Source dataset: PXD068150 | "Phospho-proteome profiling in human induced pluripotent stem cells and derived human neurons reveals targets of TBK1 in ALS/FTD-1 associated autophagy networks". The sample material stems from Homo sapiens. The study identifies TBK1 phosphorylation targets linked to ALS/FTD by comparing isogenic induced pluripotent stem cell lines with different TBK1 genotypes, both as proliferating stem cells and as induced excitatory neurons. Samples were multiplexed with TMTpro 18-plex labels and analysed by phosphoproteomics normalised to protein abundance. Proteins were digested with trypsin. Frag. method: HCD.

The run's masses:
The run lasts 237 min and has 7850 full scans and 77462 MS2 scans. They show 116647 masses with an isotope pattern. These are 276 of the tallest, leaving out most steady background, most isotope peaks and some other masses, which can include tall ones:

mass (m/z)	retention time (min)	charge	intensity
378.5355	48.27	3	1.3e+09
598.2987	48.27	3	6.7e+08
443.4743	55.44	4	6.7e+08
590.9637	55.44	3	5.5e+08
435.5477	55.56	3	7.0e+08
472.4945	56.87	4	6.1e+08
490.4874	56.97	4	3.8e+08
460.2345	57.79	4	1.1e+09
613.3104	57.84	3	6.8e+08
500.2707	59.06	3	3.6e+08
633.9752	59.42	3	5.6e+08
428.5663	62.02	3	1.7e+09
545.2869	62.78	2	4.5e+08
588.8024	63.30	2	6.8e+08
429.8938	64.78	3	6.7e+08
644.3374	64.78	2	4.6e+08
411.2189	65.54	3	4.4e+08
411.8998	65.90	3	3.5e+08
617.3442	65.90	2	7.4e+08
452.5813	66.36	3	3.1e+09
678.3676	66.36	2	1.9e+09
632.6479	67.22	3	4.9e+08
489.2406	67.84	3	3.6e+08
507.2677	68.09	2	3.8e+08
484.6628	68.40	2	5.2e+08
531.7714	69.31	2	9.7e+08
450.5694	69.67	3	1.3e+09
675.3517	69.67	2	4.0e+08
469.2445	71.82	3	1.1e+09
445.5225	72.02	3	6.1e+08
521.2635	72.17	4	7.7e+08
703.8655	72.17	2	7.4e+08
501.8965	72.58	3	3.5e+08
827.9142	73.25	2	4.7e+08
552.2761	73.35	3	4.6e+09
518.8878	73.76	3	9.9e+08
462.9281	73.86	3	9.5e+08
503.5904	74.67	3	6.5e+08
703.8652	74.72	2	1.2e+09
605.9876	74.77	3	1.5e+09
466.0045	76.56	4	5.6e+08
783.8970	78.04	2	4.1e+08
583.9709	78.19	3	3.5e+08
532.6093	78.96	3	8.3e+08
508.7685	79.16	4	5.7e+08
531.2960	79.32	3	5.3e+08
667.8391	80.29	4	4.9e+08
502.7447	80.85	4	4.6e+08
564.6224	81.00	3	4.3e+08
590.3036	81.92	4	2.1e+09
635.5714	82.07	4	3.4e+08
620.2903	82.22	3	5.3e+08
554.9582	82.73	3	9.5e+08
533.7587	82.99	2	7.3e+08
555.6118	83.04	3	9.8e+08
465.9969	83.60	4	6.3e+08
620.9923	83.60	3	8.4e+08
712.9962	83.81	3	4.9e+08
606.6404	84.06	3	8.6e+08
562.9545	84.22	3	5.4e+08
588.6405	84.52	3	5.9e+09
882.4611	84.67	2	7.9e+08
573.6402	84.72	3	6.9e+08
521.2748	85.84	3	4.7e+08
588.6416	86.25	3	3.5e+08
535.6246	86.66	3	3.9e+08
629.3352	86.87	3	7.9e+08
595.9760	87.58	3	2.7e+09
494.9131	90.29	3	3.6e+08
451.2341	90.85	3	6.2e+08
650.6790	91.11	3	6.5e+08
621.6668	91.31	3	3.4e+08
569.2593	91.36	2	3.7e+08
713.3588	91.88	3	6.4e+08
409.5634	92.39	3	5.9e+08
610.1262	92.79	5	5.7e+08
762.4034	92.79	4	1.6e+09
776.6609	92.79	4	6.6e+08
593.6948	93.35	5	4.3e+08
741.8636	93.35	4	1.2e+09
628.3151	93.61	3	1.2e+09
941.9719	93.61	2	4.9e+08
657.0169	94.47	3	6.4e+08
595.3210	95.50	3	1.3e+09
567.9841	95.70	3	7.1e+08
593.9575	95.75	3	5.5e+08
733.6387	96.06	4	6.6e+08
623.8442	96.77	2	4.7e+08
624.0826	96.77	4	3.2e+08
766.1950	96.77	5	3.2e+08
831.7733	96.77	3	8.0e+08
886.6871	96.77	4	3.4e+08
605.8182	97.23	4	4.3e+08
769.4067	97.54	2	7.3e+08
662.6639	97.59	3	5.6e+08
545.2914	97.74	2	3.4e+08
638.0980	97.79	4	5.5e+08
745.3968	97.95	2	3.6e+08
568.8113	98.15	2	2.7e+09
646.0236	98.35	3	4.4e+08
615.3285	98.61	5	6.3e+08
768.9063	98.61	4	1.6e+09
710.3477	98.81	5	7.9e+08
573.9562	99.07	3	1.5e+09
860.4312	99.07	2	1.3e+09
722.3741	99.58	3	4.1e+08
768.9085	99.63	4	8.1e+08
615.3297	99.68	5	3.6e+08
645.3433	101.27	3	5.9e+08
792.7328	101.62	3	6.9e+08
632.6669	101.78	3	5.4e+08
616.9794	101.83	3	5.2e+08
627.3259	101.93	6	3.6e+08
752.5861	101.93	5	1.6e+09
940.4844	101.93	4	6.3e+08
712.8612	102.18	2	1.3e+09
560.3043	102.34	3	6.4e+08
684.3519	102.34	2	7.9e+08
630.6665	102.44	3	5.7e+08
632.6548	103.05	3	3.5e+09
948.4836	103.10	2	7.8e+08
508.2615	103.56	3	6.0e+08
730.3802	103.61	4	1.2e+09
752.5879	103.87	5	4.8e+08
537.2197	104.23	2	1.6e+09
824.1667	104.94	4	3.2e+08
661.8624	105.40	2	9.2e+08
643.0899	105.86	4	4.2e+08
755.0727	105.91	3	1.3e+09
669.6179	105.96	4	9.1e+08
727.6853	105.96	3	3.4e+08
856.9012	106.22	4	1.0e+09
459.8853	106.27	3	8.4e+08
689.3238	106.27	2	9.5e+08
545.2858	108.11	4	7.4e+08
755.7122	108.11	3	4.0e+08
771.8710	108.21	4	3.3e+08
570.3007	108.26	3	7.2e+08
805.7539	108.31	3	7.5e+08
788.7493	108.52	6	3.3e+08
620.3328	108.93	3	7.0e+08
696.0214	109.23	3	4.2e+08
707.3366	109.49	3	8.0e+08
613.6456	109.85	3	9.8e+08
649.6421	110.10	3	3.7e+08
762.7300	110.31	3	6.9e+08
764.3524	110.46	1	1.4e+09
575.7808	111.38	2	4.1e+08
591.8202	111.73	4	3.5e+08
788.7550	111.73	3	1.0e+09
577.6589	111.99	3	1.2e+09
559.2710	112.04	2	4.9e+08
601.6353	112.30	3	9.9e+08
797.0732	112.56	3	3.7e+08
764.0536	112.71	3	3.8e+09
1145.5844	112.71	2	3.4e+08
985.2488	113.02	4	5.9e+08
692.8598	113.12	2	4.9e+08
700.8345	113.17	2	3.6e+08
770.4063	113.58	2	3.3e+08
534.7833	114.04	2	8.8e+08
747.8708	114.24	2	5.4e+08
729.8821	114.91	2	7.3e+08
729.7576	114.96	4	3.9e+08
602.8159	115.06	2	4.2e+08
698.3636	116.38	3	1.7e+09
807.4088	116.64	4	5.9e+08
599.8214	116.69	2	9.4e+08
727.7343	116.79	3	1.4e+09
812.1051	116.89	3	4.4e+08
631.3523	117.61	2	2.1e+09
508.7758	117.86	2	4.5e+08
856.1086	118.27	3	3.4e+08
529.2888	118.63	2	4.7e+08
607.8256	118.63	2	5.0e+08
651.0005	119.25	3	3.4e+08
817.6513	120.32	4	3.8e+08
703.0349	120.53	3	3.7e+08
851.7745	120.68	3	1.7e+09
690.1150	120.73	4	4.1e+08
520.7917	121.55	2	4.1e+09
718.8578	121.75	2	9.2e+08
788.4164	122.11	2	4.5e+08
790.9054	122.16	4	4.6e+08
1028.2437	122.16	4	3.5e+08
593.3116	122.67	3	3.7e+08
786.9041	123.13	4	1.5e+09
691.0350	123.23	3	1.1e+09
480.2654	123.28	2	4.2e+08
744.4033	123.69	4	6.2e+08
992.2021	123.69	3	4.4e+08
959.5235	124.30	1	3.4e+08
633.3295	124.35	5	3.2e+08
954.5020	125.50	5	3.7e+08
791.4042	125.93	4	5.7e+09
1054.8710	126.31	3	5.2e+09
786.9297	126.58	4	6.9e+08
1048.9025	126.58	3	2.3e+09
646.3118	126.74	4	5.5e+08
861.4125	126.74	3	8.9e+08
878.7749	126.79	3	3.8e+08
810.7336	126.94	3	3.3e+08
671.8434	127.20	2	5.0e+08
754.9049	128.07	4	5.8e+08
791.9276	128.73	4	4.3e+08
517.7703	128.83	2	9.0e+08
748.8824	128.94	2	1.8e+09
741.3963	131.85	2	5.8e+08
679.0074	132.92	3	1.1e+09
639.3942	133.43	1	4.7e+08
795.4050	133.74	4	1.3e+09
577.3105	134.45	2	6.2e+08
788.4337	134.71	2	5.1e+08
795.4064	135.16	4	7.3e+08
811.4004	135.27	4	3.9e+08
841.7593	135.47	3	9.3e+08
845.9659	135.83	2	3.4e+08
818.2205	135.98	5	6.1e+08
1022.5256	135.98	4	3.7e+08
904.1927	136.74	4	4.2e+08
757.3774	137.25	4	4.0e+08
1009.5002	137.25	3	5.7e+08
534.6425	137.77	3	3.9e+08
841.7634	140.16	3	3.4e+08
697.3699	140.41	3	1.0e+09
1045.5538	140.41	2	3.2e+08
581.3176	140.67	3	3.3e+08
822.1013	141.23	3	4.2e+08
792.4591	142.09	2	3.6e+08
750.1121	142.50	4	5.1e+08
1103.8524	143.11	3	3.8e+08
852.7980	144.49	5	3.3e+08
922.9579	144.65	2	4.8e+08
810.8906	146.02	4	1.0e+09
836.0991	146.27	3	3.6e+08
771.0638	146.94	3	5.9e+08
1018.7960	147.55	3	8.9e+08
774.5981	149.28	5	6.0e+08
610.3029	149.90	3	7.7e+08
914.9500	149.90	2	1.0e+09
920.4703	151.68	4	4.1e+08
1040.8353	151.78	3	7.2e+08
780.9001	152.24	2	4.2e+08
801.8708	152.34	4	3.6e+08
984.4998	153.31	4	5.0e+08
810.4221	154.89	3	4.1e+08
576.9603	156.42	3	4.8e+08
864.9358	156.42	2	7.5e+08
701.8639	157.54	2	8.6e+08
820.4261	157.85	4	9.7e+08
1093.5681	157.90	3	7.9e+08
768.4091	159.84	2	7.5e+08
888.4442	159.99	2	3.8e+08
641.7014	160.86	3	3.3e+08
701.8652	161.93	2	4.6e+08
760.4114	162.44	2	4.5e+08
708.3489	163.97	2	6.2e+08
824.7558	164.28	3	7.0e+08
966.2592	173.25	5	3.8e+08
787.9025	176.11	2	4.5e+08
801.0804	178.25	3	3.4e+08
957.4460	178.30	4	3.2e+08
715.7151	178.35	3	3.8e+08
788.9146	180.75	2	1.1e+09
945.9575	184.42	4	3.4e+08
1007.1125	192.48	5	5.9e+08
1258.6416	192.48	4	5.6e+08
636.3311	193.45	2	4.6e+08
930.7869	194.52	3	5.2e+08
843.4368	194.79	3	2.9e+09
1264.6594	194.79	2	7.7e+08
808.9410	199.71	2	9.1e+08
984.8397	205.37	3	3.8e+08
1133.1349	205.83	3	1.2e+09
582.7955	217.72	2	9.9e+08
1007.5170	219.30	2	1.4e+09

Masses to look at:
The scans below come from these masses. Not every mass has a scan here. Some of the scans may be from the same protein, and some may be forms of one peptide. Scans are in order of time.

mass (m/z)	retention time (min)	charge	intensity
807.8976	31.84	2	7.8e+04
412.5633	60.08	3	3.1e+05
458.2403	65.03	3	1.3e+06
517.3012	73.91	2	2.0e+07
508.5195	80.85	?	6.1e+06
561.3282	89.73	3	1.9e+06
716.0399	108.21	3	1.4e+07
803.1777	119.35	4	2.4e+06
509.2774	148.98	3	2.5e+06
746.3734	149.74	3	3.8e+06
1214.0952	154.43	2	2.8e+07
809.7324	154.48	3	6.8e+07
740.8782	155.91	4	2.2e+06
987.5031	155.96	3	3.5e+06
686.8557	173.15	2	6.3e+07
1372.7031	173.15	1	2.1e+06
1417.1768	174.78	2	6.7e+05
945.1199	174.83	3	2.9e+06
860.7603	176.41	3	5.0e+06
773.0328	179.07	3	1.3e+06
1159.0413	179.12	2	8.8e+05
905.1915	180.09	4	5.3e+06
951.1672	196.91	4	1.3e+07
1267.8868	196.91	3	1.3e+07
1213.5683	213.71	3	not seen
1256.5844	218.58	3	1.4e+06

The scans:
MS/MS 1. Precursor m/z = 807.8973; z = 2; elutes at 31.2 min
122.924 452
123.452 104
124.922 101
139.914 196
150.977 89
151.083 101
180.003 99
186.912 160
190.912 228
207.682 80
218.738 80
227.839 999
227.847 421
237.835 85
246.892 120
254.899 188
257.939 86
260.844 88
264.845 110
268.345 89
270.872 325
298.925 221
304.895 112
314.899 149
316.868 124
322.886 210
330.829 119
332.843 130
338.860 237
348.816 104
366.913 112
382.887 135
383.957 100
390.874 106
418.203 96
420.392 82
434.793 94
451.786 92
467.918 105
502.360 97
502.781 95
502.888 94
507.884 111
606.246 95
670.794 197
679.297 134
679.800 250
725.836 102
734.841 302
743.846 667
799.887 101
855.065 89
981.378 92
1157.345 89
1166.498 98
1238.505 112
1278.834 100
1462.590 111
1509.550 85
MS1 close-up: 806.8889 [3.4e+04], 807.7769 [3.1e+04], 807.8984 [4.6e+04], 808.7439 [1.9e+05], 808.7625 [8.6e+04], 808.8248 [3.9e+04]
Best candidate: no confident match

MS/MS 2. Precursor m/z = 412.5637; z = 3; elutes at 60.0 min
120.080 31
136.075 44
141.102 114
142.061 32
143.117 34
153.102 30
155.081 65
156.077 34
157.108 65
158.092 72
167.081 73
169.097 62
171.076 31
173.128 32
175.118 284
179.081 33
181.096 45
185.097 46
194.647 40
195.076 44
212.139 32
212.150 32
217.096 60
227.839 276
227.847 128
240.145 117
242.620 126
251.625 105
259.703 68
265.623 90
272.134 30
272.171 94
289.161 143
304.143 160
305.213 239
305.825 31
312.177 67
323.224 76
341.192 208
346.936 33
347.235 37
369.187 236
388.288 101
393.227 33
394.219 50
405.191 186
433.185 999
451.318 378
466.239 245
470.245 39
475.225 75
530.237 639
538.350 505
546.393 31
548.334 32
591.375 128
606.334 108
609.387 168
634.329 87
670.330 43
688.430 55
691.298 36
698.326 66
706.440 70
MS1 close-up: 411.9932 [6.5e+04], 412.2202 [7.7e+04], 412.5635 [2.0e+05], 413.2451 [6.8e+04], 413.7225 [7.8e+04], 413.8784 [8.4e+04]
Best candidate: RM[+15.9949]EPPASK[+304.2071] - 0.99
Protein: Isoform 5 of Septin-9 (SEPTIN9, Q9UHD8-5) (or a close relative)
Fragment annotation:
ion	m/z
b3	433.185
b4	530.237
y2	538.350
y1	451.318
b4-CH4SO	466.239
cleaved tag	305.213
b3-CH4SO	369.187
a3	405.191
y3	609.387
b2	304.143
y3-H2O	591.375
b2-CH4SO	240.145
internal PA-CO	141.102
b4^2	265.623
b6-CH4SO	634.329
y4	706.440
b6	698.326
internal PA	169.097
b3^2	217.096
y4-H2O	688.430
a6	670.330

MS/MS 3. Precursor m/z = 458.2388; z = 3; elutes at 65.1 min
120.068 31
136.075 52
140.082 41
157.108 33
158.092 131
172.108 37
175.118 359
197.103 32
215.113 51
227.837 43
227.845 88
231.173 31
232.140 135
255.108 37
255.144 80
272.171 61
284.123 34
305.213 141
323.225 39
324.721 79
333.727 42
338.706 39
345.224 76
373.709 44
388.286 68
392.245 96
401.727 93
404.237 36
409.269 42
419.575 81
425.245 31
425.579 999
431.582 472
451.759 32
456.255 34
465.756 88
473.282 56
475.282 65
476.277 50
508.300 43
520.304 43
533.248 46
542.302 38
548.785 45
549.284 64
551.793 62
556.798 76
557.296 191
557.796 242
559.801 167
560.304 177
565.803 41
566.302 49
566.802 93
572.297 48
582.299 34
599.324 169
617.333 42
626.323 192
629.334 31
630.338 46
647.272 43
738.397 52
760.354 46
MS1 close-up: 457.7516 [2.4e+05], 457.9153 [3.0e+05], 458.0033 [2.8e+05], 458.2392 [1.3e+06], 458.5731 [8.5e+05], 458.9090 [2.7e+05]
Best candidate: [+304.2071]-SQRGS[+79.9663]QIGR - 0.99
Protein: Isoform 2 of B-cell CLL/lymphoma 7 protein family member A (BCL7A, Q4VC05-2)
Fragment annotation:
ion	m/z
precursor-H3PO4^3	425.579
y1	175.118
y6-H3PO4	599.324
cleaved tag	305.213
y2	232.140
y1-NH3	158.092
b1	392.245
b5-H3PO4^2	401.727
b6-H3PO4^2	465.756
y3	345.224
y4	473.282
y2-NH3	215.113
b2	520.304
b3^2	338.706
y5-H3PO4	542.302
y4-NH3	456.255
y1-H2O	157.108

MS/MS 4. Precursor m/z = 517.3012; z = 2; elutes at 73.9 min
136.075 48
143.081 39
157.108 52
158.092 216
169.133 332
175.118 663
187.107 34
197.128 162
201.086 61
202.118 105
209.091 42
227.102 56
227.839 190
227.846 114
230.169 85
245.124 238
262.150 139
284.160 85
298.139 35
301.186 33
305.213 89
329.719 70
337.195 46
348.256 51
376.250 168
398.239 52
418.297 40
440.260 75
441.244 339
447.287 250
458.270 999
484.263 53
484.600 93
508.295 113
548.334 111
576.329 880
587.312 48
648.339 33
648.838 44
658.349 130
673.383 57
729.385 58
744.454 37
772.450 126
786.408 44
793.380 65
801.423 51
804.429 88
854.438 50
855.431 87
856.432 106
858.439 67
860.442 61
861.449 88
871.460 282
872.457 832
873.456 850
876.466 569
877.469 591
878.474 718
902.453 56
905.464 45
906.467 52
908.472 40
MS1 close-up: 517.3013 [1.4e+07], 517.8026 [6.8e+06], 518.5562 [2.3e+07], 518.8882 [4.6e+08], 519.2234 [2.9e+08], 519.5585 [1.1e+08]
Best candidate: [+304.2071]-AAEPVSR - 0.99
Protein: Isoform 5 of Septin-9 (SEPTIN9, Q9UHD8-5) (or a close relative)
Fragment annotation:
ion	m/z
y4	458.270
b3	576.329
y1	175.118
y4-NH3	441.244
internal PV-CO	169.133
b2	447.287
y2-NH3	245.124
y1-NH3	158.092
b1	376.250
internal PV	197.128
y2	262.150
y6	658.349
b5	772.450
precursor-H2O^2	508.295
a3	548.334
cleaved tag	305.213
internal PVS	284.160
y4-H2O	440.260
internal AE	201.086
b4	673.383
internal EP	227.102
y1-H2O	157.108
a1	348.256
y5	587.312
internal EP-H2O	209.091
a5	744.454
internal AEP	298.139
internal VS	187.107

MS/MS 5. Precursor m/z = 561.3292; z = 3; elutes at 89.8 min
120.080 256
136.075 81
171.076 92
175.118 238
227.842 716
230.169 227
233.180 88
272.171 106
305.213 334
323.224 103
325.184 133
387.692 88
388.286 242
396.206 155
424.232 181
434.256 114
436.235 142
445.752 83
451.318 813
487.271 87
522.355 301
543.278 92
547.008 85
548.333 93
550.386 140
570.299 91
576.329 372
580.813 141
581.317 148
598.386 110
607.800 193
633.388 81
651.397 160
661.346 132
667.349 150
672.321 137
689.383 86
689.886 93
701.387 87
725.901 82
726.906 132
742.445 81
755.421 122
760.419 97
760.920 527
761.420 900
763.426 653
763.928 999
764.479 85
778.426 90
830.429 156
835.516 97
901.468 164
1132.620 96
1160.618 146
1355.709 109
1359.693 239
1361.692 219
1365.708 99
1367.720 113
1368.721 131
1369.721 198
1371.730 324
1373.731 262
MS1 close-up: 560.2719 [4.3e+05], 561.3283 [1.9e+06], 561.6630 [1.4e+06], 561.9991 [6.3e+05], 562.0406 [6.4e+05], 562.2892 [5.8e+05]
Best candidate: [+304.2071]-ERQEALEAK[+304.2071] - 0.99
Protein: Chromatin assembly factor 1 subunit A (CHAF1A, Q13111)
Fragment annotation:
ion	m/z
y1	451.318
cleaved tag	305.213
y2	522.355
b4^2	424.232
b5-NH3	901.468
y3	651.397
b4-NH3	830.429
b7^2 13C	581.317
b7	1160.618
b7^2	580.813
b1	434.256
y5	835.516
a7	1132.620
b3-NH3	701.387
y4	764.479
y3-H2O	633.388

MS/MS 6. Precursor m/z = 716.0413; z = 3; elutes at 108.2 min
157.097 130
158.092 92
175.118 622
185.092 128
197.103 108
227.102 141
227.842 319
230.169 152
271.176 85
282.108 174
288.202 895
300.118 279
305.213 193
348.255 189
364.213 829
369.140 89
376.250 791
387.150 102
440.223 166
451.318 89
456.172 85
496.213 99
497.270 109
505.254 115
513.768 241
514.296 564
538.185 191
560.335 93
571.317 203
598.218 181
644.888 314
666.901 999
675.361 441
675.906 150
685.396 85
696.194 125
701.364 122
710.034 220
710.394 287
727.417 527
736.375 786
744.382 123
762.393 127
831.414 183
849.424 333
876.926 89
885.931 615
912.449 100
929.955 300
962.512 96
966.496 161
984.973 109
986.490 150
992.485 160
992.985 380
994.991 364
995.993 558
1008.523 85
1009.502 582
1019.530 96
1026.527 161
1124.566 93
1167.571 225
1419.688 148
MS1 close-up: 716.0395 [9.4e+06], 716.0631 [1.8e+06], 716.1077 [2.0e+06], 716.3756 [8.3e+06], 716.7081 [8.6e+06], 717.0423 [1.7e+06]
Best candidate: [+304.2071]-APSDSSLGTPSDGRPELR - 0.99
Protein: Cdc42-interacting protein 4 (TRIP10, Q15642)
Fragment annotation:
ion	m/z
y2	288.202
y6^2	364.213
b1	376.250
y14^2	736.375
y1	175.118
y17^2	885.931
y9-NH3	1009.502
y4	514.296
y6	727.417
b4	675.361
b6	849.424
b16^2	929.955
y6-NH3	710.394
internal PSD	300.118
y9^2	513.768
y11-NH3	1167.571
precursor-H2O^3	710.034
cleaved tag	305.213
a1	348.255
b6-H2O	831.414
internal PSD-H2O	282.108
internal GRPE	440.223
y9	1026.527
b17^2	986.490
b12	1419.688
internal PE	227.102
internal PS-CO	157.097
internal PS	185.092
b5	762.393
b5-H2O	744.382
y9-NH3^2	505.254
y4-NH3	497.270
internal PSDS	387.150
y8-NH3	912.449
b8	1019.530
b7	962.512
b3	560.335
y1-NH3	158.092
y17-H2O^2	876.926
y2-NH3	271.176
y9-H2O	1008.523

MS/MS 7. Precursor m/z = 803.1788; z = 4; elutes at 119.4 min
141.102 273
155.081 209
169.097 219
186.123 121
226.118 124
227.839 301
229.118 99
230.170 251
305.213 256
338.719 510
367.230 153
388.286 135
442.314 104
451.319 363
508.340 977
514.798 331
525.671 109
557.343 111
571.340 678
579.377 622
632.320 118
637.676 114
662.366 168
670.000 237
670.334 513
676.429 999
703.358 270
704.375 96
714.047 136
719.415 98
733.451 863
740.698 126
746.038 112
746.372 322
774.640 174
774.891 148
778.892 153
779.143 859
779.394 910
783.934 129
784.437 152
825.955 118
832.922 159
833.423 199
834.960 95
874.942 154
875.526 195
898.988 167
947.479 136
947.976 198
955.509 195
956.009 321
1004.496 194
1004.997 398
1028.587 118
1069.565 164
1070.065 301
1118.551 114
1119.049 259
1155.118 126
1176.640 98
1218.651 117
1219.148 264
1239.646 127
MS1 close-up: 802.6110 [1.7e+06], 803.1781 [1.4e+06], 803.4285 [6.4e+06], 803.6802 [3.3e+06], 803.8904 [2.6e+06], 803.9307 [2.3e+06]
Best candidate: [+304.2071]-RRVENS[+79.9663]IPAAGETQNVEVAAGPAGK[+304.2071] - 0.99
Protein: Spliceosome associated factor 3, U4/U6 recycling protein (SART3, Q15020)
Fragment annotation:
ion	m/z
y4	676.429
y2	508.340
y5	733.451
b7-H3PO4^2	571.340
y3	579.377
b15^3 13C	670.334
y4^2	338.719
b15^2 13C	1004.997
y1	451.319
b6-H3PO4^2	514.798
b15-H3PO4^2 13C	956.009
b17-H3PO4^2 13C	1070.065
internal PA-CO	141.102
b21-H3PO4^2 13C	1219.148
b17^2 13C	1119.049
cleaved tag	305.213
b15^3	670.000
internal PA	169.097
internal GP	155.081
b12^2 13C	833.423
b14^2 13C	947.976
b15-H3PO4^2	955.509
y7	875.526
b15^2	1004.496
b17-H3PO4^2	1069.565
b12^2	832.922
b13-NH3^2	874.942
y5^2	367.230
b12-H3PO4^2 13C	784.437
b14^2	947.479
b12-H3PO4^2	783.934
b7	1239.646
internal AGP	226.118
b6-H3PO4	1028.587
b21-H3PO4^2	1218.651
b17^2	1118.551
b17^3	746.038
internal VE	229.118
b11-H3PO4^2	719.415
b9^2	704.375

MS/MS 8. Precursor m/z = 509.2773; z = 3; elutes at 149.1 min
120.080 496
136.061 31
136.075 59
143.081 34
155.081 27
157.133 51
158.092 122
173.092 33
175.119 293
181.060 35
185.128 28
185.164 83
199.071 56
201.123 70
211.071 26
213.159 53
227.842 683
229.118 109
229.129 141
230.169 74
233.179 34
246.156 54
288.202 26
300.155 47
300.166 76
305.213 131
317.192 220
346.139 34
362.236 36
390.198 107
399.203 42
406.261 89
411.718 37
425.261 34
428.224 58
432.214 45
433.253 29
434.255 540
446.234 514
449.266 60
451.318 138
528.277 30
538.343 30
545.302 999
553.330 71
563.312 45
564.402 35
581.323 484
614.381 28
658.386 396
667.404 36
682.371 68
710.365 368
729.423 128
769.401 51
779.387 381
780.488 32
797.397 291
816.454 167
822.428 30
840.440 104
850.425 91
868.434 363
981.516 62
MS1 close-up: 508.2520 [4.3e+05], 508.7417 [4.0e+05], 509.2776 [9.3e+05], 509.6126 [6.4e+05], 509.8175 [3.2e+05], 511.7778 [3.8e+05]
Best candidate: [+304.2071]-EFESAIVEAAR - 0.99
Protein: Spliceosome associated factor 3, U4/U6 recycling protein (SART3, Q15020)
Fragment annotation:
ion	m/z
y5	545.302
b1	434.255
y4	446.234
imm. F	120.080
b2	581.323
y6	658.386
b4-H2O	779.387
b3	710.365
b5	868.434
y1	175.119
b4	797.397
y3	317.192
y8	816.454
y2-NH3	229.129
cleaved tag	305.213
y7	729.423
y1-NH3	158.092
internal VE	229.118
a5	840.440
b5-H2O	850.425
a1	406.261
internal IV-CO	185.164
y3-NH3	300.166
a2	553.330
internal VE-CO	201.123
a3	682.371
b6	981.516
y4-H2O	428.224
y2	246.156
internal IV	213.159
internal AI-CO	157.133
a4	769.401
internal VEA	300.155
b2-H2O	563.312
internal AA	143.081
y5-NH3	528.277
internal AI	185.128

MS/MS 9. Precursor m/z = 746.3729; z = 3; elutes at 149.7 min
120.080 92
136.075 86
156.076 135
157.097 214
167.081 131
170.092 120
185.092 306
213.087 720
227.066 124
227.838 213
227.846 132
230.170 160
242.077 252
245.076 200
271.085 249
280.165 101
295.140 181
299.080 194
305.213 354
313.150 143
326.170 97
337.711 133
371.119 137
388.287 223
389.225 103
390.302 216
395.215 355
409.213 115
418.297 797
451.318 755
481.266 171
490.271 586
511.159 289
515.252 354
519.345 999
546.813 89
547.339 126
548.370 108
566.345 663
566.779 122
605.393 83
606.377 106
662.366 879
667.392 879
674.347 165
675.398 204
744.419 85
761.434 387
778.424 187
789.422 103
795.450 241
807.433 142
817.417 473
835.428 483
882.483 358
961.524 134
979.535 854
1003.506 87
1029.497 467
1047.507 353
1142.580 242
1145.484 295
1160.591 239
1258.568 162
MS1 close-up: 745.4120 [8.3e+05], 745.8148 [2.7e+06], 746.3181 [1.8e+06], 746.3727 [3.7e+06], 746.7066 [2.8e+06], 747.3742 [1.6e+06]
Best candidate: [+304.2071]-LTSS[+79.9663]C[+57.0215]PDLPSQTDK[+304.2071] - 0.95
Protein: Syntaxin-17 (STX17, P56962)
Fragment annotation:
ion	m/z
b2	519.345
y3	667.392
y6	979.535
b1	418.297
y1	451.318
internal PD	213.087
y2	566.345
y6^2	490.271
b5-H3PO4	835.428
y5	882.483
cleaved tag	305.213
b7-H3PO4	1047.507
internal PS	185.092
b7	1145.484
y4	795.450
b8-H3PO4	1160.591
a1	390.302
internal PS-CO	157.097
b4-H3PO4	675.398
y4-NH3	778.424
internal PSQ-H2O	295.140
y6-H2O^2	481.266
b8	1258.568
internal PSQ	313.150
y6-H2O	961.524
internal PS-H2O	167.081
b3	606.377
y4-H2O^2	389.225
internal PDL	326.170
y7^2	546.813

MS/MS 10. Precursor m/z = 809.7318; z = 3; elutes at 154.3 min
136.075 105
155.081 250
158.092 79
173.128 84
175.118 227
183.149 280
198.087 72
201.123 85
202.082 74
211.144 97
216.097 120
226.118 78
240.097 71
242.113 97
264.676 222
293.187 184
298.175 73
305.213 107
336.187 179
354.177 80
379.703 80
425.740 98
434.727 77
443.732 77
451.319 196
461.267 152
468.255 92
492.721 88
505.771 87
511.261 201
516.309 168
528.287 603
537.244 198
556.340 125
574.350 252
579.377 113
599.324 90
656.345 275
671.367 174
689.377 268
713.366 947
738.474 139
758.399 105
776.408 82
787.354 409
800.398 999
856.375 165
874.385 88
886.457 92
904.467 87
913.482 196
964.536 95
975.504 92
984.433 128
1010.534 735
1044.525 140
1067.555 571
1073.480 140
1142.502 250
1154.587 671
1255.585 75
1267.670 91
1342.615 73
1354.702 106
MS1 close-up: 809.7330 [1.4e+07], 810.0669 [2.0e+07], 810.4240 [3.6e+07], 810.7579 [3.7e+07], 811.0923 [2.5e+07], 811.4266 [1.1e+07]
Best candidate: [+304.2071]-SS[+79.9663]IDSQASLSGPLSGGAPGAGAR - 0.65; or [+304.2071]-S[+79.9663]SIDSQASLSGPLSGGAPGAGAR - 0.30
These differ only in where the modification sits.
Protein: Coiled-coil domain-containing protein 85C (CCDC85C, A6NKD9)
Fragment annotation (first sequence):
ion	m/z
y10	800.398
y9	713.366
y12	1010.534
y14	1154.587
y6	528.287
y13	1067.555
b4	787.354
internal PL-CO	183.149
y8	656.345
b4-H3PO4	689.377
b3-H3PO4	574.350
b8-H2O	1142.502
internal GP	155.081
y1	175.118
y6-NH3	511.261
y11	913.482
b5-H2O	856.375
b2-H3PO4	461.267
b7	1073.480
b6-H2O	984.433
internal SQ	216.097
cleaved tag	305.213
y16	1354.702
internal PL	211.144
internal SGP	242.113
b7-H3PO4	975.504
y15	1267.670
y7	599.324
b5	874.385
b6-H3PO4	904.467
y12^2	505.771
internal SL	201.123
internal SL-CO	173.128
b5-H3PO4	776.408
internal PGAGA	354.177
y1-NH3	158.092
internal GAP	226.118
b9-H2O	1255.585
internal SGG	202.082
b10-H2O	1342.615
internal PLS	298.175
internal SQ-H2O	198.087

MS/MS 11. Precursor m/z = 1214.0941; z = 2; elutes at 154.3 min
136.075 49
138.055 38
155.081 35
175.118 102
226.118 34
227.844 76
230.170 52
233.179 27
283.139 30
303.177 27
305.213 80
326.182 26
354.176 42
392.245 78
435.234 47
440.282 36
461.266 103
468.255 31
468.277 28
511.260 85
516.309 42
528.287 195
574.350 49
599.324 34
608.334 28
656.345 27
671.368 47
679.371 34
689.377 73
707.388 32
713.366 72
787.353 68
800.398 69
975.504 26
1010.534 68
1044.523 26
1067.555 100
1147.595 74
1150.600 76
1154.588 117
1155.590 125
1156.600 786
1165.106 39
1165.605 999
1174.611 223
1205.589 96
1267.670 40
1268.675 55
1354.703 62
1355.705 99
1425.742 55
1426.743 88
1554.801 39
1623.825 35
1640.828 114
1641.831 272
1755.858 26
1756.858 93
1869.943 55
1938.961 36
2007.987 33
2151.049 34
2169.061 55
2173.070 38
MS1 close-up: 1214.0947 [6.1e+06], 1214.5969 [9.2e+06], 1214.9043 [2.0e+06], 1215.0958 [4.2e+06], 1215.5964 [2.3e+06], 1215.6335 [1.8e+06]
Best candidate: [+304.2071]-SS[+79.9663]IDSQASLSGPLSGGAPGAGAR - 0.95
Protein: Coiled-coil domain-containing protein 85C (CCDC85C, A6NKD9)
Fragment annotation:
ion	m/z
y6	528.287
y14 13C	1155.590
y14	1154.588
y19	1640.828
b2-H3PO4	461.266
y1	175.118
y13	1067.555
y16 13C	1355.705
precursor-NH3^2	1205.589
y17 13C	1426.743
y6-NH3	511.260
cleaved tag	305.213
b1	392.245
b4-H3PO4	689.377
y9	713.366
y10	800.398
y12	1010.534
b4	787.353
y16	1354.703
y17	1425.742
y15 13C	1268.675
b3-H3PO4	574.350
internal PGAGA	354.176
y15	1267.670
precursor-H3PO4^2	1165.106
y7	599.324
internal GAP	226.118
internal GGAP	283.139
y3	303.177
y8	656.345
y20	1755.858
b7-H3PO4	975.504

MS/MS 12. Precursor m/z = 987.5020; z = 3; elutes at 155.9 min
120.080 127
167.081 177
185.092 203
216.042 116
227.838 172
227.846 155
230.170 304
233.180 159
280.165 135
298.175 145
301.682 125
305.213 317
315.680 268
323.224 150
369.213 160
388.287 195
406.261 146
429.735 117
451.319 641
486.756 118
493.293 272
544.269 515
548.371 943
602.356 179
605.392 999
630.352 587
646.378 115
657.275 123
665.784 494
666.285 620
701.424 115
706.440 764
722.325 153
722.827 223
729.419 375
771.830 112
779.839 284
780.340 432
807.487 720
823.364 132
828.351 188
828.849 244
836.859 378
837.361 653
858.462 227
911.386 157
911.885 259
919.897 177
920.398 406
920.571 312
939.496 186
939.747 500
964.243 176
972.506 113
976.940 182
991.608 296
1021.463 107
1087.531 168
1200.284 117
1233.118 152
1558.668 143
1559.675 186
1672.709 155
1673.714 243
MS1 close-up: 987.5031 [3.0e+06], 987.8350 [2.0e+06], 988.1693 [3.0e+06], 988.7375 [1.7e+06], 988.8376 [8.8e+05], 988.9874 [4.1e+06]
Best candidate: [+304.2071]-TSHVENDY[+79.9663]IDNPSLALTTGPK[+304.2071] - 0.99
Protein: Protein sprouty homolog 4 (SPRY4, Q9C004)
Fragment annotation:
ion	m/z
y3	605.392
y2	548.371
y4	706.440
y5	807.487
b11^2 13C	837.361
y1	451.319
b8^2 13C	666.285
b3	630.352
b7^2	544.269
b8^2	665.784
b10^2 13C	780.340
b11^2	836.859
b4	729.419
cleaved tag	305.213
y6	920.571
y7	991.608
b10^2	779.839
b2	493.293
b3^2	315.680
b11-NH3^2 13C	828.849
b11 13C	1673.714
b5	858.462
b9^2 13C	722.827
internal PS	185.092
b11-NH3^2	828.351
b10 13C	1559.675
b14-NH3^2	976.940
a3	602.356
internal PS-H2O	167.081
b13-H2O^2	919.897
b7	1087.531
internal PSLA	369.213
b11	1672.709
b9^2	722.325
b1	406.261
internal PSL	298.175
b10	1558.668
internal PSL-H2O	280.165
b8-NH3^2	657.275
b6^2	486.756
b5^2	429.735
imm. Y(ph)	216.042
a4	701.424
b6	972.506

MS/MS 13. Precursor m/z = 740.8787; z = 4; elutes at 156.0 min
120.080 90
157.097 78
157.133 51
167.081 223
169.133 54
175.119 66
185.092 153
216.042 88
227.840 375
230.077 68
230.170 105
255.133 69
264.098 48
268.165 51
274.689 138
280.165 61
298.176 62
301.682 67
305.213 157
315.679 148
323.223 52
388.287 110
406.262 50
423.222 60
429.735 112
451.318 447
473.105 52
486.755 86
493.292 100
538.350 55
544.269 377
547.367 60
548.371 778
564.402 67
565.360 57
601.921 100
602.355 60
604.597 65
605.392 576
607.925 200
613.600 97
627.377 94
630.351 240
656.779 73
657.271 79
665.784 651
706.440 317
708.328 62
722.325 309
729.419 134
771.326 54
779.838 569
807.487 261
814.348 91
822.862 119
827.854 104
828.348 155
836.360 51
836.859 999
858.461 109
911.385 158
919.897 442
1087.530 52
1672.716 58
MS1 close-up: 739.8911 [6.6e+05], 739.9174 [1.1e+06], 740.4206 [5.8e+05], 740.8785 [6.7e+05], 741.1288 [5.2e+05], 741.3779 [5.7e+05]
Same neutral mass as scan 12, in a different charge state and at about the same time. Shared peaks include scan 12's b10^2, b11, b11^2, y1, y2, y3, y4 and y5.
Best candidate: [+304.2071]-TSHVENDY[+79.9663]IDNPSLALTTGPK[+304.2071] - 0.99
Protein: Protein sprouty homolog 4 (SPRY4, Q9C004)
Fragment annotation:
ion	m/z
b11^2	836.859
y2	548.371
b8^2	665.784
y3	605.392
b10^2	779.838
y1	451.318
b13-H2O^2	919.897
b7^2	544.269
y4	706.440
b9^2	722.325
y5	807.487
b3	630.351
internal PS-H2O	167.081
cleaved tag	305.213
b11-NH3^2	828.348
internal PS	185.092
b3^2	315.679
y2^2	274.689
b4	729.419
b5^2	429.735
b5	858.461
b11-H2O^2	827.854
b2	493.292
imm. Y(ph)	216.042
b6^2	486.755
b8-NH3^2	657.271
internal PS-CO	157.097
b8-H2O^2	656.779
internal ND	230.077
internal PSL	298.176
internal PSL-H2O	280.165
a3	602.355
b11	1672.716
b10-NH3^2	771.326
b7	1087.530
internal NDY[+79.9663]	473.105
b1	406.262

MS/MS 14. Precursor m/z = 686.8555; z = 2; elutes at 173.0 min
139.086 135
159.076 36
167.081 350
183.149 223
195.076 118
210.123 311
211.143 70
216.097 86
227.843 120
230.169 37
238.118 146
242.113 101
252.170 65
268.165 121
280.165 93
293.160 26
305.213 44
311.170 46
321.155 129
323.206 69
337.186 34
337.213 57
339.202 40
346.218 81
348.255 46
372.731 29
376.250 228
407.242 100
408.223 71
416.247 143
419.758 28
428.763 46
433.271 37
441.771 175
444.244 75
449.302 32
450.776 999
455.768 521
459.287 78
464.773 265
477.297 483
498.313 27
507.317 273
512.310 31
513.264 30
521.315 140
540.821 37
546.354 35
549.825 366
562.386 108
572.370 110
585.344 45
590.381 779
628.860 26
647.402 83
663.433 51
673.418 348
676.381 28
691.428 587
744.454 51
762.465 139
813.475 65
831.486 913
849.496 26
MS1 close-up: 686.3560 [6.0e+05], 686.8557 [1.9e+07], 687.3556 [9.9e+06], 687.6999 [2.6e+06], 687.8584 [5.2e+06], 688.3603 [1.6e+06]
Best candidate: [+304.2071]-ATLTAS[+79.9663]PLGAS - 0.99
Protein: Chromatin assembly factor 1 subunit A (CHAF1A, Q13111)
Fragment annotation:
ion	m/z
b6-H3PO4	831.486
b3	590.381
b4	691.428
b2	477.297
b4-H2O	673.418
b1	376.250
internal PL-CO	183.149
b5	762.465
internal PLG	268.165
b3-H2O	572.370
a3	562.386
y3-H2O	216.097
b2-H2O	459.287
y5	444.244
internal PL	211.143
a4	663.433
b5-H2O	744.454
a1	348.255
cleaved tag	305.213
internal PLGA	339.202
y2-H2O	159.076
a2	449.302
y6-H3PO4	513.264

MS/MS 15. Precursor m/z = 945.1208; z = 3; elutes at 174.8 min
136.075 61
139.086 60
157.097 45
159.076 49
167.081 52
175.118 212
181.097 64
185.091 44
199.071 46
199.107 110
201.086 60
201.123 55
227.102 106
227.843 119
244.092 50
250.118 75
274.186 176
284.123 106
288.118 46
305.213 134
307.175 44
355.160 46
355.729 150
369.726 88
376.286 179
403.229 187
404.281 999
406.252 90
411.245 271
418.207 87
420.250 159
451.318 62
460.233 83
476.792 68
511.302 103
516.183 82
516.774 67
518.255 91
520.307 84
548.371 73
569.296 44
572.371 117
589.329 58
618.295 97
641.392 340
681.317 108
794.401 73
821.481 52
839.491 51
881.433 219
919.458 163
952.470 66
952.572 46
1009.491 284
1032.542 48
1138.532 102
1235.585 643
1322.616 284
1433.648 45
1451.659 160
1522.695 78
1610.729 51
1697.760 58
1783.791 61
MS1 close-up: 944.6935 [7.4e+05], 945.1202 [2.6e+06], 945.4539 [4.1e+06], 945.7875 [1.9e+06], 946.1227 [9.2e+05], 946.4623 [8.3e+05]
Best candidate: [+304.2071]-VPAS[+79.9663]PTLSSSAESPEGASLYDEVR - 0.99
Protein: Transcription factor SOX-11 (SOX11, P35716)
Fragment annotation:
ion	m/z
b1	404.281
y11	1235.585
b4-H3PO4	641.392
y9	1009.491
y12	1322.616
y7	881.433
y1	175.118
y3	403.229
a1	376.286
y2	274.186
b6-H2O	919.458
y13	1451.659
cleaved tag	305.213
b3	572.371
internal PT	199.107
y5	681.317
internal PEG	284.123
internal PE	227.102
y10	1138.532
y11^2	618.295
y4	518.255
y14	1522.695
y6	794.401
y8	952.470
internal PT-H2O	181.097
y17	1783.791
imm. Y	136.075
internal AE	201.086
internal LS	201.123
internal SP-H2O	167.081
b6-H3PO4	839.491
internal SA	159.076
b7-H2O	1032.542
internal SAE	288.118
b7-H3PO4	952.572
internal PEGA	355.160
y13-H2O	1433.648
internal SP-CO	157.097
internal SP	185.091

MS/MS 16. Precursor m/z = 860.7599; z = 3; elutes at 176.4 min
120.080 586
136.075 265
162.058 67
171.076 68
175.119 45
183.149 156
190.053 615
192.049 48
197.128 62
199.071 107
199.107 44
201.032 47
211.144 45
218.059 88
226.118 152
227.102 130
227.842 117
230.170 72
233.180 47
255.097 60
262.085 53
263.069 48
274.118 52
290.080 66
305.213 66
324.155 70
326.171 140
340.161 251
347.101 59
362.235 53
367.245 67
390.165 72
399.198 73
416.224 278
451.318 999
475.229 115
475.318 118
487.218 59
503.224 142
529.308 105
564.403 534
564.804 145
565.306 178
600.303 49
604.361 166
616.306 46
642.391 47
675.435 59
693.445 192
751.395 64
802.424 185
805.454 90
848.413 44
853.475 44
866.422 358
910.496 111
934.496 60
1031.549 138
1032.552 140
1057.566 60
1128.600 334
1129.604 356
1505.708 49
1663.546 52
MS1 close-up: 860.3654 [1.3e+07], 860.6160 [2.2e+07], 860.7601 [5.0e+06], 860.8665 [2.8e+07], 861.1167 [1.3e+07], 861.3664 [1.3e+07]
Best candidate: [+304.2071]-GLEM[+15.9949]DPIDC[+57.0215]TPPEYILPGSR - 0.99
Protein: Clustered mitochondria protein homolog (CLUH, O75153)
Fragment annotation:
ion	m/z
b5	866.422
y10 13C	1129.604
y10	1128.600
y4	416.224
imm. Y	136.075
b5-CH4SO	802.424
y10^2 13C	565.306
b3	604.361
y10^2	564.804
y9 13C	1032.552
internal DPI	326.171
y9	1031.549
b2	475.318
y5	529.308
y7	805.454
y4-NH3	399.198
internal LEM[+15.9949]	390.165
internal PPE	324.155
cleaved tag	305.213
b4	751.395
y8	934.496
internal PPEY	487.218
b1	362.235
internal PPEYI	600.303
y6	642.391
y1	175.119
b5-H2O	848.413

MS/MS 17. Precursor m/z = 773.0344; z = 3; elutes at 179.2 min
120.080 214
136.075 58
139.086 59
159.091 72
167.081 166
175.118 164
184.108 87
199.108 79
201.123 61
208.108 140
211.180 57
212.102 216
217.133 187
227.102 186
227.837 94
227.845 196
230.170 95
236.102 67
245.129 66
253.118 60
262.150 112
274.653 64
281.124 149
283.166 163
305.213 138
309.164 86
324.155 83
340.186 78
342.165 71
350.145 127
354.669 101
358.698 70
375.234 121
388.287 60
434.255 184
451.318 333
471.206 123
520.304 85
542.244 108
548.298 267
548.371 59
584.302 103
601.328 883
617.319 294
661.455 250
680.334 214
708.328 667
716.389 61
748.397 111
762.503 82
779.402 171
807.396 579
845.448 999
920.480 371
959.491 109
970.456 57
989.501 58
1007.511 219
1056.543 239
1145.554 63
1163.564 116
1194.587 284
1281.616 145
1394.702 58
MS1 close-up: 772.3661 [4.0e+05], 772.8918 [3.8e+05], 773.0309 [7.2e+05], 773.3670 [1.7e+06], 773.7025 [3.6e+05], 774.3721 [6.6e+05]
Best candidate: [+304.2071]-ENC[+57.0215]VLSSS[+79.9663]PNPFPEISR - 0.85; or [+304.2071]-ENC[+57.0215]VLSS[+79.9663]SPNPFPEISR - 0.10
These differ only in where the modification sits.
Protein: Zinc finger protein 8 (ZNF8, P17098)
Fragment annotation (first sequence):
ion	m/z
y7	845.448
y5	601.328
b3	708.328
b4	807.396
b5	920.480
b2	548.298
y9	1056.543
b6	1007.511
internal PN	212.102
a3	680.334
imm. F	120.080
internal PF-CO	217.133
internal PE	227.102
b1	434.255
a4	779.402
y1	175.118
cleaved tag	305.213
y3	375.234
b8-H3PO4	1163.564
y2	262.150
y6	748.397
y8	959.491
y5-NH3	584.302
internal PN-CO	184.108
a2	520.304
internal PE-CO	199.108
internal PEI	340.186
internal PF	245.129
internal LS	201.123
b6-H2O	989.501

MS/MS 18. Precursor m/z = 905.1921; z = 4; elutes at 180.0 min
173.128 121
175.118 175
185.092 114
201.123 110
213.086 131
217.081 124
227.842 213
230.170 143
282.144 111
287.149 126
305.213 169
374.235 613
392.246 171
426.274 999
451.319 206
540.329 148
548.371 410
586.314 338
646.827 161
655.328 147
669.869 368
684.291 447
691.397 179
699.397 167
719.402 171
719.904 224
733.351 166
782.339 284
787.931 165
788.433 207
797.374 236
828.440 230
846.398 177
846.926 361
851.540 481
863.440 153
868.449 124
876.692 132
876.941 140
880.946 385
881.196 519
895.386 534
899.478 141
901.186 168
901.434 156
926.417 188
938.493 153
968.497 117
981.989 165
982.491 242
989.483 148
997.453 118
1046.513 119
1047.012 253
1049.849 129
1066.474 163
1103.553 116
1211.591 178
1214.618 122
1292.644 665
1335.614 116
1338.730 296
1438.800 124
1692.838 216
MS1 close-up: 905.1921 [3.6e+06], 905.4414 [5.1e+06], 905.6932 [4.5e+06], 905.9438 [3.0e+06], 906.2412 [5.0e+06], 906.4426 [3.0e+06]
Best candidate: [+304.2071]-S[+79.9663]PDLEASLDTLENNC[+57.0215]HVGSDIDFRPK[+304.2071] - 0.99
Protein: Chromatin assembly factor 1 subunit A (CHAF1A, Q13111)
Fragment annotation:
ion	m/z
y4^2	426.274
y4	851.540
b3	684.291
y2	548.371
y9^2	669.869
b3-H3PO4	586.314
y9	1338.730
y15^2 13C	1047.012
y14^2 13C	982.491
b4	797.374
b5-H3PO4	828.440
y10^2 13C	719.904
y11^2 13C	788.433
y1	451.319
b5	926.417
y10^2	719.402
cleaved tag	305.213
b4-H3PO4	699.397
y14^2	981.989
y11^2	787.931
b7-H2O	1066.474
y6^2	540.329
b6-H3PO4	899.478
b9-H3PO4	1214.618
y15^2	1046.513
b6	997.453

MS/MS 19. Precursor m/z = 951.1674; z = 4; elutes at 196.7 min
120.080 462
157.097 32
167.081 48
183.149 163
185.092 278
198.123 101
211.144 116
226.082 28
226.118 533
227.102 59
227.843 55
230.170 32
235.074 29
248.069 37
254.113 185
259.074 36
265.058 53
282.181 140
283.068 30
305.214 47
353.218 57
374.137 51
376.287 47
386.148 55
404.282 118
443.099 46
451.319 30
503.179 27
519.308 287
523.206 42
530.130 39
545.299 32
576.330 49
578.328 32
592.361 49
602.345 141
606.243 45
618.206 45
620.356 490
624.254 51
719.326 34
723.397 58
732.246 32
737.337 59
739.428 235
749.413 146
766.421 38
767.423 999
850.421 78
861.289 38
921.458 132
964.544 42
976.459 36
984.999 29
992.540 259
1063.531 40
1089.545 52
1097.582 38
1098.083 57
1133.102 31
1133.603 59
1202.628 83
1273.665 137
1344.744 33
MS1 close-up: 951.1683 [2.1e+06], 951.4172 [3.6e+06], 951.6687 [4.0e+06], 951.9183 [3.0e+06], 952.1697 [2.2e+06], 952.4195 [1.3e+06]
Best candidate: [+304.2071]-VDTFPQPLAAPQC[+57.0215]HTLLAPEM[+15.9949]EDNEM[+15.9949]SC[+57.0215]S[+79.9663]P - 0.90
Protein: tRNA (cytidine(32)/guanosine(34)-2'-O)-methyltransferase (FTSJ1, Q9UET6)
Fragment annotation:
ion	m/z
b4	767.423
internal PQ	226.118
b3	620.356
imm. F	120.080
b2	519.308
y2-H3PO4	185.092
b6	992.540
a4	739.428
internal PL-CO	183.149
b4-H2O	749.413
b3-H2O	602.345
internal PLA	282.181
b1	404.282
internal PL	211.144
internal PQ-CO	198.123
internal PE	227.102
internal PQC[+57.0215]HTL	737.337
b18^2 13C	1133.603
internal PLAA	353.218
b17^2 13C	1098.083
internal PQC[+57.0215]	386.148
y2-H2O	265.058
internal PEM[+15.9949]	374.137
internal PQC[+57.0215]HT	624.254
a3	592.361
a1	376.287
cleaved tag	305.214
y3	443.099
internal PEM[+15.9949]ED	618.206
a6	964.544
internal PQC[+57.0215]H	523.206
y4	530.130
b17^2	1097.582
internal SC[+57.0215]	248.069
b10	1344.744
internal PEM[+15.9949]EDN	732.246
internal PQPLAA	578.328
b18^2	1133.102
y2	283.068
internal M[+15.9949]S	235.074
internal PEM[+15.9949]E	503.179

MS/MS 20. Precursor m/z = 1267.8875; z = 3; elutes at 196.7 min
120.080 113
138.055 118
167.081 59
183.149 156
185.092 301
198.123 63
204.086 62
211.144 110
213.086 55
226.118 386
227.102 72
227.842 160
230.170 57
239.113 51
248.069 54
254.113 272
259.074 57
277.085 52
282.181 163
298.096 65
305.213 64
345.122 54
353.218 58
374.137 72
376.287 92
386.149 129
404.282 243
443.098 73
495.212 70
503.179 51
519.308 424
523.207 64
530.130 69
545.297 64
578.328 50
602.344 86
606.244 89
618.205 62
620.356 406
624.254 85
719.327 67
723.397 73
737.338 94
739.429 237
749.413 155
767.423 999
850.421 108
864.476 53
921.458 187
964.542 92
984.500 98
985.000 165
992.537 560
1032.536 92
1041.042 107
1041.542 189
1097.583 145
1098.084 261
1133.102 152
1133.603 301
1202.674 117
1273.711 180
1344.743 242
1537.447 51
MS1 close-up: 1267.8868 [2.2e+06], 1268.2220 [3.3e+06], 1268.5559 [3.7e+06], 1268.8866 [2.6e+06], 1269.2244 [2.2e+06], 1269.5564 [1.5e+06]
The same neutral mass as scan 19, at another charge and at about the same time. Recurring here: scan 19's b3, b4, b6, b10, b17^2, b18^2, y3 and y4.
Best candidate: [+304.2071]-VDTFPQPLAAPQC[+57.0215]HTLLAPEM[+15.9949]EDNEM[+15.9949]SC[+57.0215]S[+79.9663]P - 0.95
Protein: tRNA (cytidine(32)/guanosine(34)-2'-O)-methyltransferase (FTSJ1, Q9UET6)
Fragment annotation:
ion	m/z
b4	767.423
b6	992.537
b2	519.308
b3	620.356
internal PQ	226.118
b18^2 13C	1133.603
y2-H3PO4	185.092
b17^2 13C	1098.084
b1	404.282
b10	1344.743
a4	739.429
b16^2 13C	1041.542
b9	1273.711
b15^2 13C	985.000
internal PLA	282.181
internal PL-CO	183.149
b4-H2O	749.413
b18^2	1133.102
b17^2	1097.583
internal PQC[+57.0215]	386.149
b8	1202.674
imm. F	120.080
internal PL	211.144
b16^2	1041.042
b15^2	984.500
internal PQC[+57.0215]HTL	737.338
a1	376.287
b16-NH3^2	1032.536
a6	964.542
b3-H2O	602.344
internal PQC[+57.0215]HT	624.254
y3	443.098
internal PE	227.102
internal PEM[+15.9949]	374.137
y4	530.130
internal C[+57.0215]H	298.096
internal PQC[+57.0215]H	523.207
cleaved tag	305.213
internal PQ-CO	198.123
internal PEM[+15.9949]ED	618.205
internal PLAA	353.218
internal EM[+15.9949]-H2O	259.074
y3-H3PO4	345.122
internal SC[+57.0215]	248.069
b5	864.476
internal EM[+15.9949]	277.085
internal PEM[+15.9949]E	503.179
y12	1537.447
internal HT	239.113
internal PQPLAA	578.328

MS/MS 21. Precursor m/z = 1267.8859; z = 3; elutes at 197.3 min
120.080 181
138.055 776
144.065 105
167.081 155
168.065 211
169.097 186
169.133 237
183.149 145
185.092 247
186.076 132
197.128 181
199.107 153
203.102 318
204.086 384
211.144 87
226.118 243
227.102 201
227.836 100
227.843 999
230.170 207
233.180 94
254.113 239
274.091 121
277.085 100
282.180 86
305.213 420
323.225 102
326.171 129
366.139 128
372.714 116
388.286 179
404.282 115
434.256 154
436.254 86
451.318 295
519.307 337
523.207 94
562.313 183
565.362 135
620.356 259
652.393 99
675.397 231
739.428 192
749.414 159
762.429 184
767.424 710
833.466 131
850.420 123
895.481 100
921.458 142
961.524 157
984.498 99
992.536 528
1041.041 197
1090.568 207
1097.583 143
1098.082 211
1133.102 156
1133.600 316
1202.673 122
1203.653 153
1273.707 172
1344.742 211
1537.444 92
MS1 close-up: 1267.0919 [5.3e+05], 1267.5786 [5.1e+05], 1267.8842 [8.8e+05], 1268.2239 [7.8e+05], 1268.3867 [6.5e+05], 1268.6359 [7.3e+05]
Same neutral mass as scan 19, in a different charge state. A modification may sit on another residue here, which would move the fragments between the two sites. Recurring here: that scan's b1, b2, b3, b4, b6, b10, b17^2 and b18^2.
Best candidate: [+304.2071]-VDTFPQPLAAPQC[+57.0215]HTLLAPEM[+15.9949]EDNEM[+15.9949]S[+79.9663]C[+57.0215]SP - 0.50; or [+304.2071]-VDTFPQPLAAPQC[+57.0215]HTLLAPEM[+15.9949]EDNEM[+15.9949]SC[+57.0215]S[+79.9663]P - 0.40
These differ only in where the modification sits.
Protein: tRNA (cytidine(32)/guanosine(34)-2'-O)-methyltransferase (FTSJ1, Q9UET6)
Fragment annotation (first sequence):
ion	m/z
b4	767.424
b6	992.536
cleaved tag	305.213
b2	519.307
y2	203.102
b18^2 13C	1133.600
b3	620.356
y2-H2O	185.092
b10	1344.742
b17^2 13C	1098.082
b16^2	1041.041
a4	739.428
imm. F	120.080
b9	1273.707
b4-H2O	749.414
b18^2	1133.102
b17^2	1097.583
b8	1202.673
b1	404.282
b15^2	984.498
internal PQC[+57.0215]H	523.207
y12	1537.444
internal PQPL	436.254
internal PLA	282.180

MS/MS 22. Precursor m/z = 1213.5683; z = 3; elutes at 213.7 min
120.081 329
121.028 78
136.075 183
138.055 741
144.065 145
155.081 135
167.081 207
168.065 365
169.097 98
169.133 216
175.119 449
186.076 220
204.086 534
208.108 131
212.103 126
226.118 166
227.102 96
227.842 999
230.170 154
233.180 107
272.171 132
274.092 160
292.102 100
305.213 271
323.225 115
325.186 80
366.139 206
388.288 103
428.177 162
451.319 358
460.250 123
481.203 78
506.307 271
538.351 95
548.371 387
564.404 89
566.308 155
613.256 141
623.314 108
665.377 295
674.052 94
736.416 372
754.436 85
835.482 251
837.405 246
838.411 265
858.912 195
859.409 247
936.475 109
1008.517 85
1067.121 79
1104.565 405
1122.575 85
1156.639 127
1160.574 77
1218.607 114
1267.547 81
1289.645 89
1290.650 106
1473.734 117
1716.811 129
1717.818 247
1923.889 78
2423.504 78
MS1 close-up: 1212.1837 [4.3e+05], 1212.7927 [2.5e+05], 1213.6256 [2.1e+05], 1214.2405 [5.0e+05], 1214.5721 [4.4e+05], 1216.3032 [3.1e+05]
Best candidate: [+304.2071]-SSSVAVGNDFGFSS[+79.9663]PVPGTGDANPAVSEDALFR - 0.65; or [+304.2071]-SSSVAVGNDFGFS[+79.9663]SPVPGTGDANPAVSEDALFR - 0.25
These differ only in where the modification sits.
Protein: CUE domain-containing protein 1 (CUEDC1, Q9NWM3)
Fragment annotation (first sequence):
ion	m/z
y1	175.119
y10	1104.565
b5	736.416
imm. F	120.081
b4	665.377
y4	506.307
cleaved tag	305.213
y7 13C	838.411
b6	835.482
y17 13C	1717.818
y17^2 13C	859.409
y7	837.405
y17^2	858.912
internal PGTGD	428.177
b3	566.308
y17	1716.811
y11	1218.607
y8	936.475
y12 13C	1290.650
y12	1289.645

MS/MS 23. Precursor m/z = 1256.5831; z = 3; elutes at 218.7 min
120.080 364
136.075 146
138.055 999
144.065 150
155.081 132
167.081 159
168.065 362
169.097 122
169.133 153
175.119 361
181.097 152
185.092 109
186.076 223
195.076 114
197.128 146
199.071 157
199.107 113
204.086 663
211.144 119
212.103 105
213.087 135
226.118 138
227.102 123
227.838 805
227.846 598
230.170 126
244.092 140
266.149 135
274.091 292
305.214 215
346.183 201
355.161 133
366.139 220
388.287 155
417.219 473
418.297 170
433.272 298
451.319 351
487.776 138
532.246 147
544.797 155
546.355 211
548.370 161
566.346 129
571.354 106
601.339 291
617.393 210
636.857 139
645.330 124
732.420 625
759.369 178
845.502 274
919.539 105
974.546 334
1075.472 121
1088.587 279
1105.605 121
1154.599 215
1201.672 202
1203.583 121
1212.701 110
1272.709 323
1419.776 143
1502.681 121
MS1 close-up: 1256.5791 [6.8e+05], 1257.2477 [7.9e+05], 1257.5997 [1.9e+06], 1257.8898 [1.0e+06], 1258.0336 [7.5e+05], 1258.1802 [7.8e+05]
Best candidate: [+304.2071]-QLADLENLAFVTDGNFDSASS[+79.9663]LNSDNLDAGNR - 0.40; or [+304.2071]-QLADLENLAFVTDGNFDSAS[+79.9663]SLNSDNLDAGNR - 0.30; or [+304.2071]-QLADLENLAFVTDGNFDS[+79.9663]ASSLNSDNLDAGNR - 0.20
These differ only in where the modification sits.
Protein: tRNA (guanine(27)-N(2))-dimethyltransferase (TRMT1L, Q7Z2T5)
Fragment annotation (first sequence):
ion	m/z
b4	732.420
y4	417.219
imm. F	120.080
y1	175.119
b6	974.546
b9	1272.709
b1	433.272
b7	1088.587
b5	845.502
cleaved tag	305.214
b2	546.355
b3	617.393
b8	1201.672
y3	346.183
y7	759.369
y5	532.246
b10	1419.776
internal DAG	244.092
y6	645.330
y10	1075.472
y15-H3PO4	1502.681

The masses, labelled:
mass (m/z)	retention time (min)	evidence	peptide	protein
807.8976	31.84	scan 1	unlabelled	-
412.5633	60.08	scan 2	RM[+15.9949]EPPASK[+304.2071]	SEPTIN9 (or a close relative)
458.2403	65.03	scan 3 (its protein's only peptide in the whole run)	[+304.2071]-SQRGS[+79.9663]QIGR	BCL7A (rests on one peptide)
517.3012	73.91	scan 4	[+304.2071]-AAEPVSR	SEPTIN9 (or a close relative)
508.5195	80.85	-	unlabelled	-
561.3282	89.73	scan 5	[+304.2071]-ERQEALEAK[+304.2071]	CHAF1A
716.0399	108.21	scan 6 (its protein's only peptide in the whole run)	[+304.2071]-APSDSSLGTPSDGRPELR	TRIP10 (rests on one peptide)
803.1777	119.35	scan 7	[+304.2071]-RRVENS[+79.9663]IPAAGETQNVEVAAGPAGK[+304.2071]	SART3
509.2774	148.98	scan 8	[+304.2071]-EFESAIVEAAR	SART3
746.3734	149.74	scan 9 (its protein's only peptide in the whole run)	[+304.2071]-LTSS[+79.9663]C[+57.0215]PDLPSQTDK[+304.2071]	STX17 (rests on one peptide)
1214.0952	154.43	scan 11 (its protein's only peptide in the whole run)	[+304.2071]-SS[+79.9663]IDSQASLSGPLSGGAPGAGAR	CCDC85C (rests on one peptide)
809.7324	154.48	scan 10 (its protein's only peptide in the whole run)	[+304.2071]-SS[+79.9663]IDSQASLSGPLSGGAPGAGAR (site uncertain)	CCDC85C (rests on one peptide)
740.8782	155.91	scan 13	[+304.2071]-TSHVENDY[+79.9663]IDNPSLALTTGPK[+304.2071]	SPRY4
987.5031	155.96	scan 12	[+304.2071]-TSHVENDY[+79.9663]IDNPSLALTTGPK[+304.2071]	SPRY4
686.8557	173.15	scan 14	[+304.2071]-ATLTAS[+79.9663]PLGAS	CHAF1A
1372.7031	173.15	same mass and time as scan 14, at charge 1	[+304.2071]-ATLTAS[+79.9663]PLGAS	CHAF1A
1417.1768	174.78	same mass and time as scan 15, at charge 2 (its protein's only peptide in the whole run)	[+304.2071]-VPAS[+79.9663]PTLSSSAESPEGASLYDEVR	SOX11 (rests on one peptide)
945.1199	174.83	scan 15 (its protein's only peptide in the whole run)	[+304.2071]-VPAS[+79.9663]PTLSSSAESPEGASLYDEVR	SOX11 (rests on one peptide)
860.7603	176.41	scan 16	[+304.2071]-GLEM[+15.9949]DPIDC[+57.0215]TPPEYILPGSR	CLUH
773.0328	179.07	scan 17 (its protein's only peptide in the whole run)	[+304.2071]-ENC[+57.0215]VLSSS[+79.9663]PNPFPEISR (site uncertain)	ZNF8 (rests on one peptide)
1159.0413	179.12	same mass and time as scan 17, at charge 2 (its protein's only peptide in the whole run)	[+304.2071]-ENC[+57.0215]VLSSS[+79.9663]PNPFPEISR (site uncertain)	ZNF8 (rests on one peptide)
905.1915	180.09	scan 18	[+304.2071]-S[+79.9663]PDLEASLDTLENNC[+57.0215]HVGSDIDFRPK[+304.2071]	CHAF1A
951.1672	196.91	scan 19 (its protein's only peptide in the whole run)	[+304.2071]-VDTFPQPLAAPQC[+57.0215]HTLLAPEM[+15.9949]EDNEM[+15.9949]SC[+57.0215]S[+79.9663]P	FTSJ1 (rests on one peptide)
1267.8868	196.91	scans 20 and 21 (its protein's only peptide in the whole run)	[+304.2071]-VDTFPQPLAAPQC[+57.0215]HTLLAPEM[+15.9949]EDNEM[+15.9949]SC[+57.0215]S[+79.9663]P	FTSJ1 (rests on one peptide)
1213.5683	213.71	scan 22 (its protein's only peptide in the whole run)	[+304.2071]-SSSVAVGNDFGFSS[+79.9663]PVPGTGDANPAVSEDALFR (site uncertain)	CUEDC1 (rests on one peptide)
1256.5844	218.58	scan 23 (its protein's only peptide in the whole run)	[+304.2071]-QLADLENLAFVTDGNFDSASS[+79.9663]LNSDNLDAGNR (site uncertain)	TRMT1L (rests on one peptide)

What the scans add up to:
- Scans 2 and 4: 2 peptides of Isoform 5 of Septin-9 (SEPTIN9, Q9UHD8-5). These scans cover residues 93-99 and 157-164 of its 579 residues. Each could also come from a close relative.
- Scans 5, 14 and 18: 3 peptides of Chromatin assembly factor 1 subunit A (CHAF1A, Q13111). These scans cover residues 65-90, 410-418 and 946-956 of its 956 residues.
- Scans 7 and 8: 2 peptides of Spliceosome associated factor 3, U4/U6 recycling protein (SART3, Q15020). These scans cover residues 233-243 and 645-669 of its 963 residues.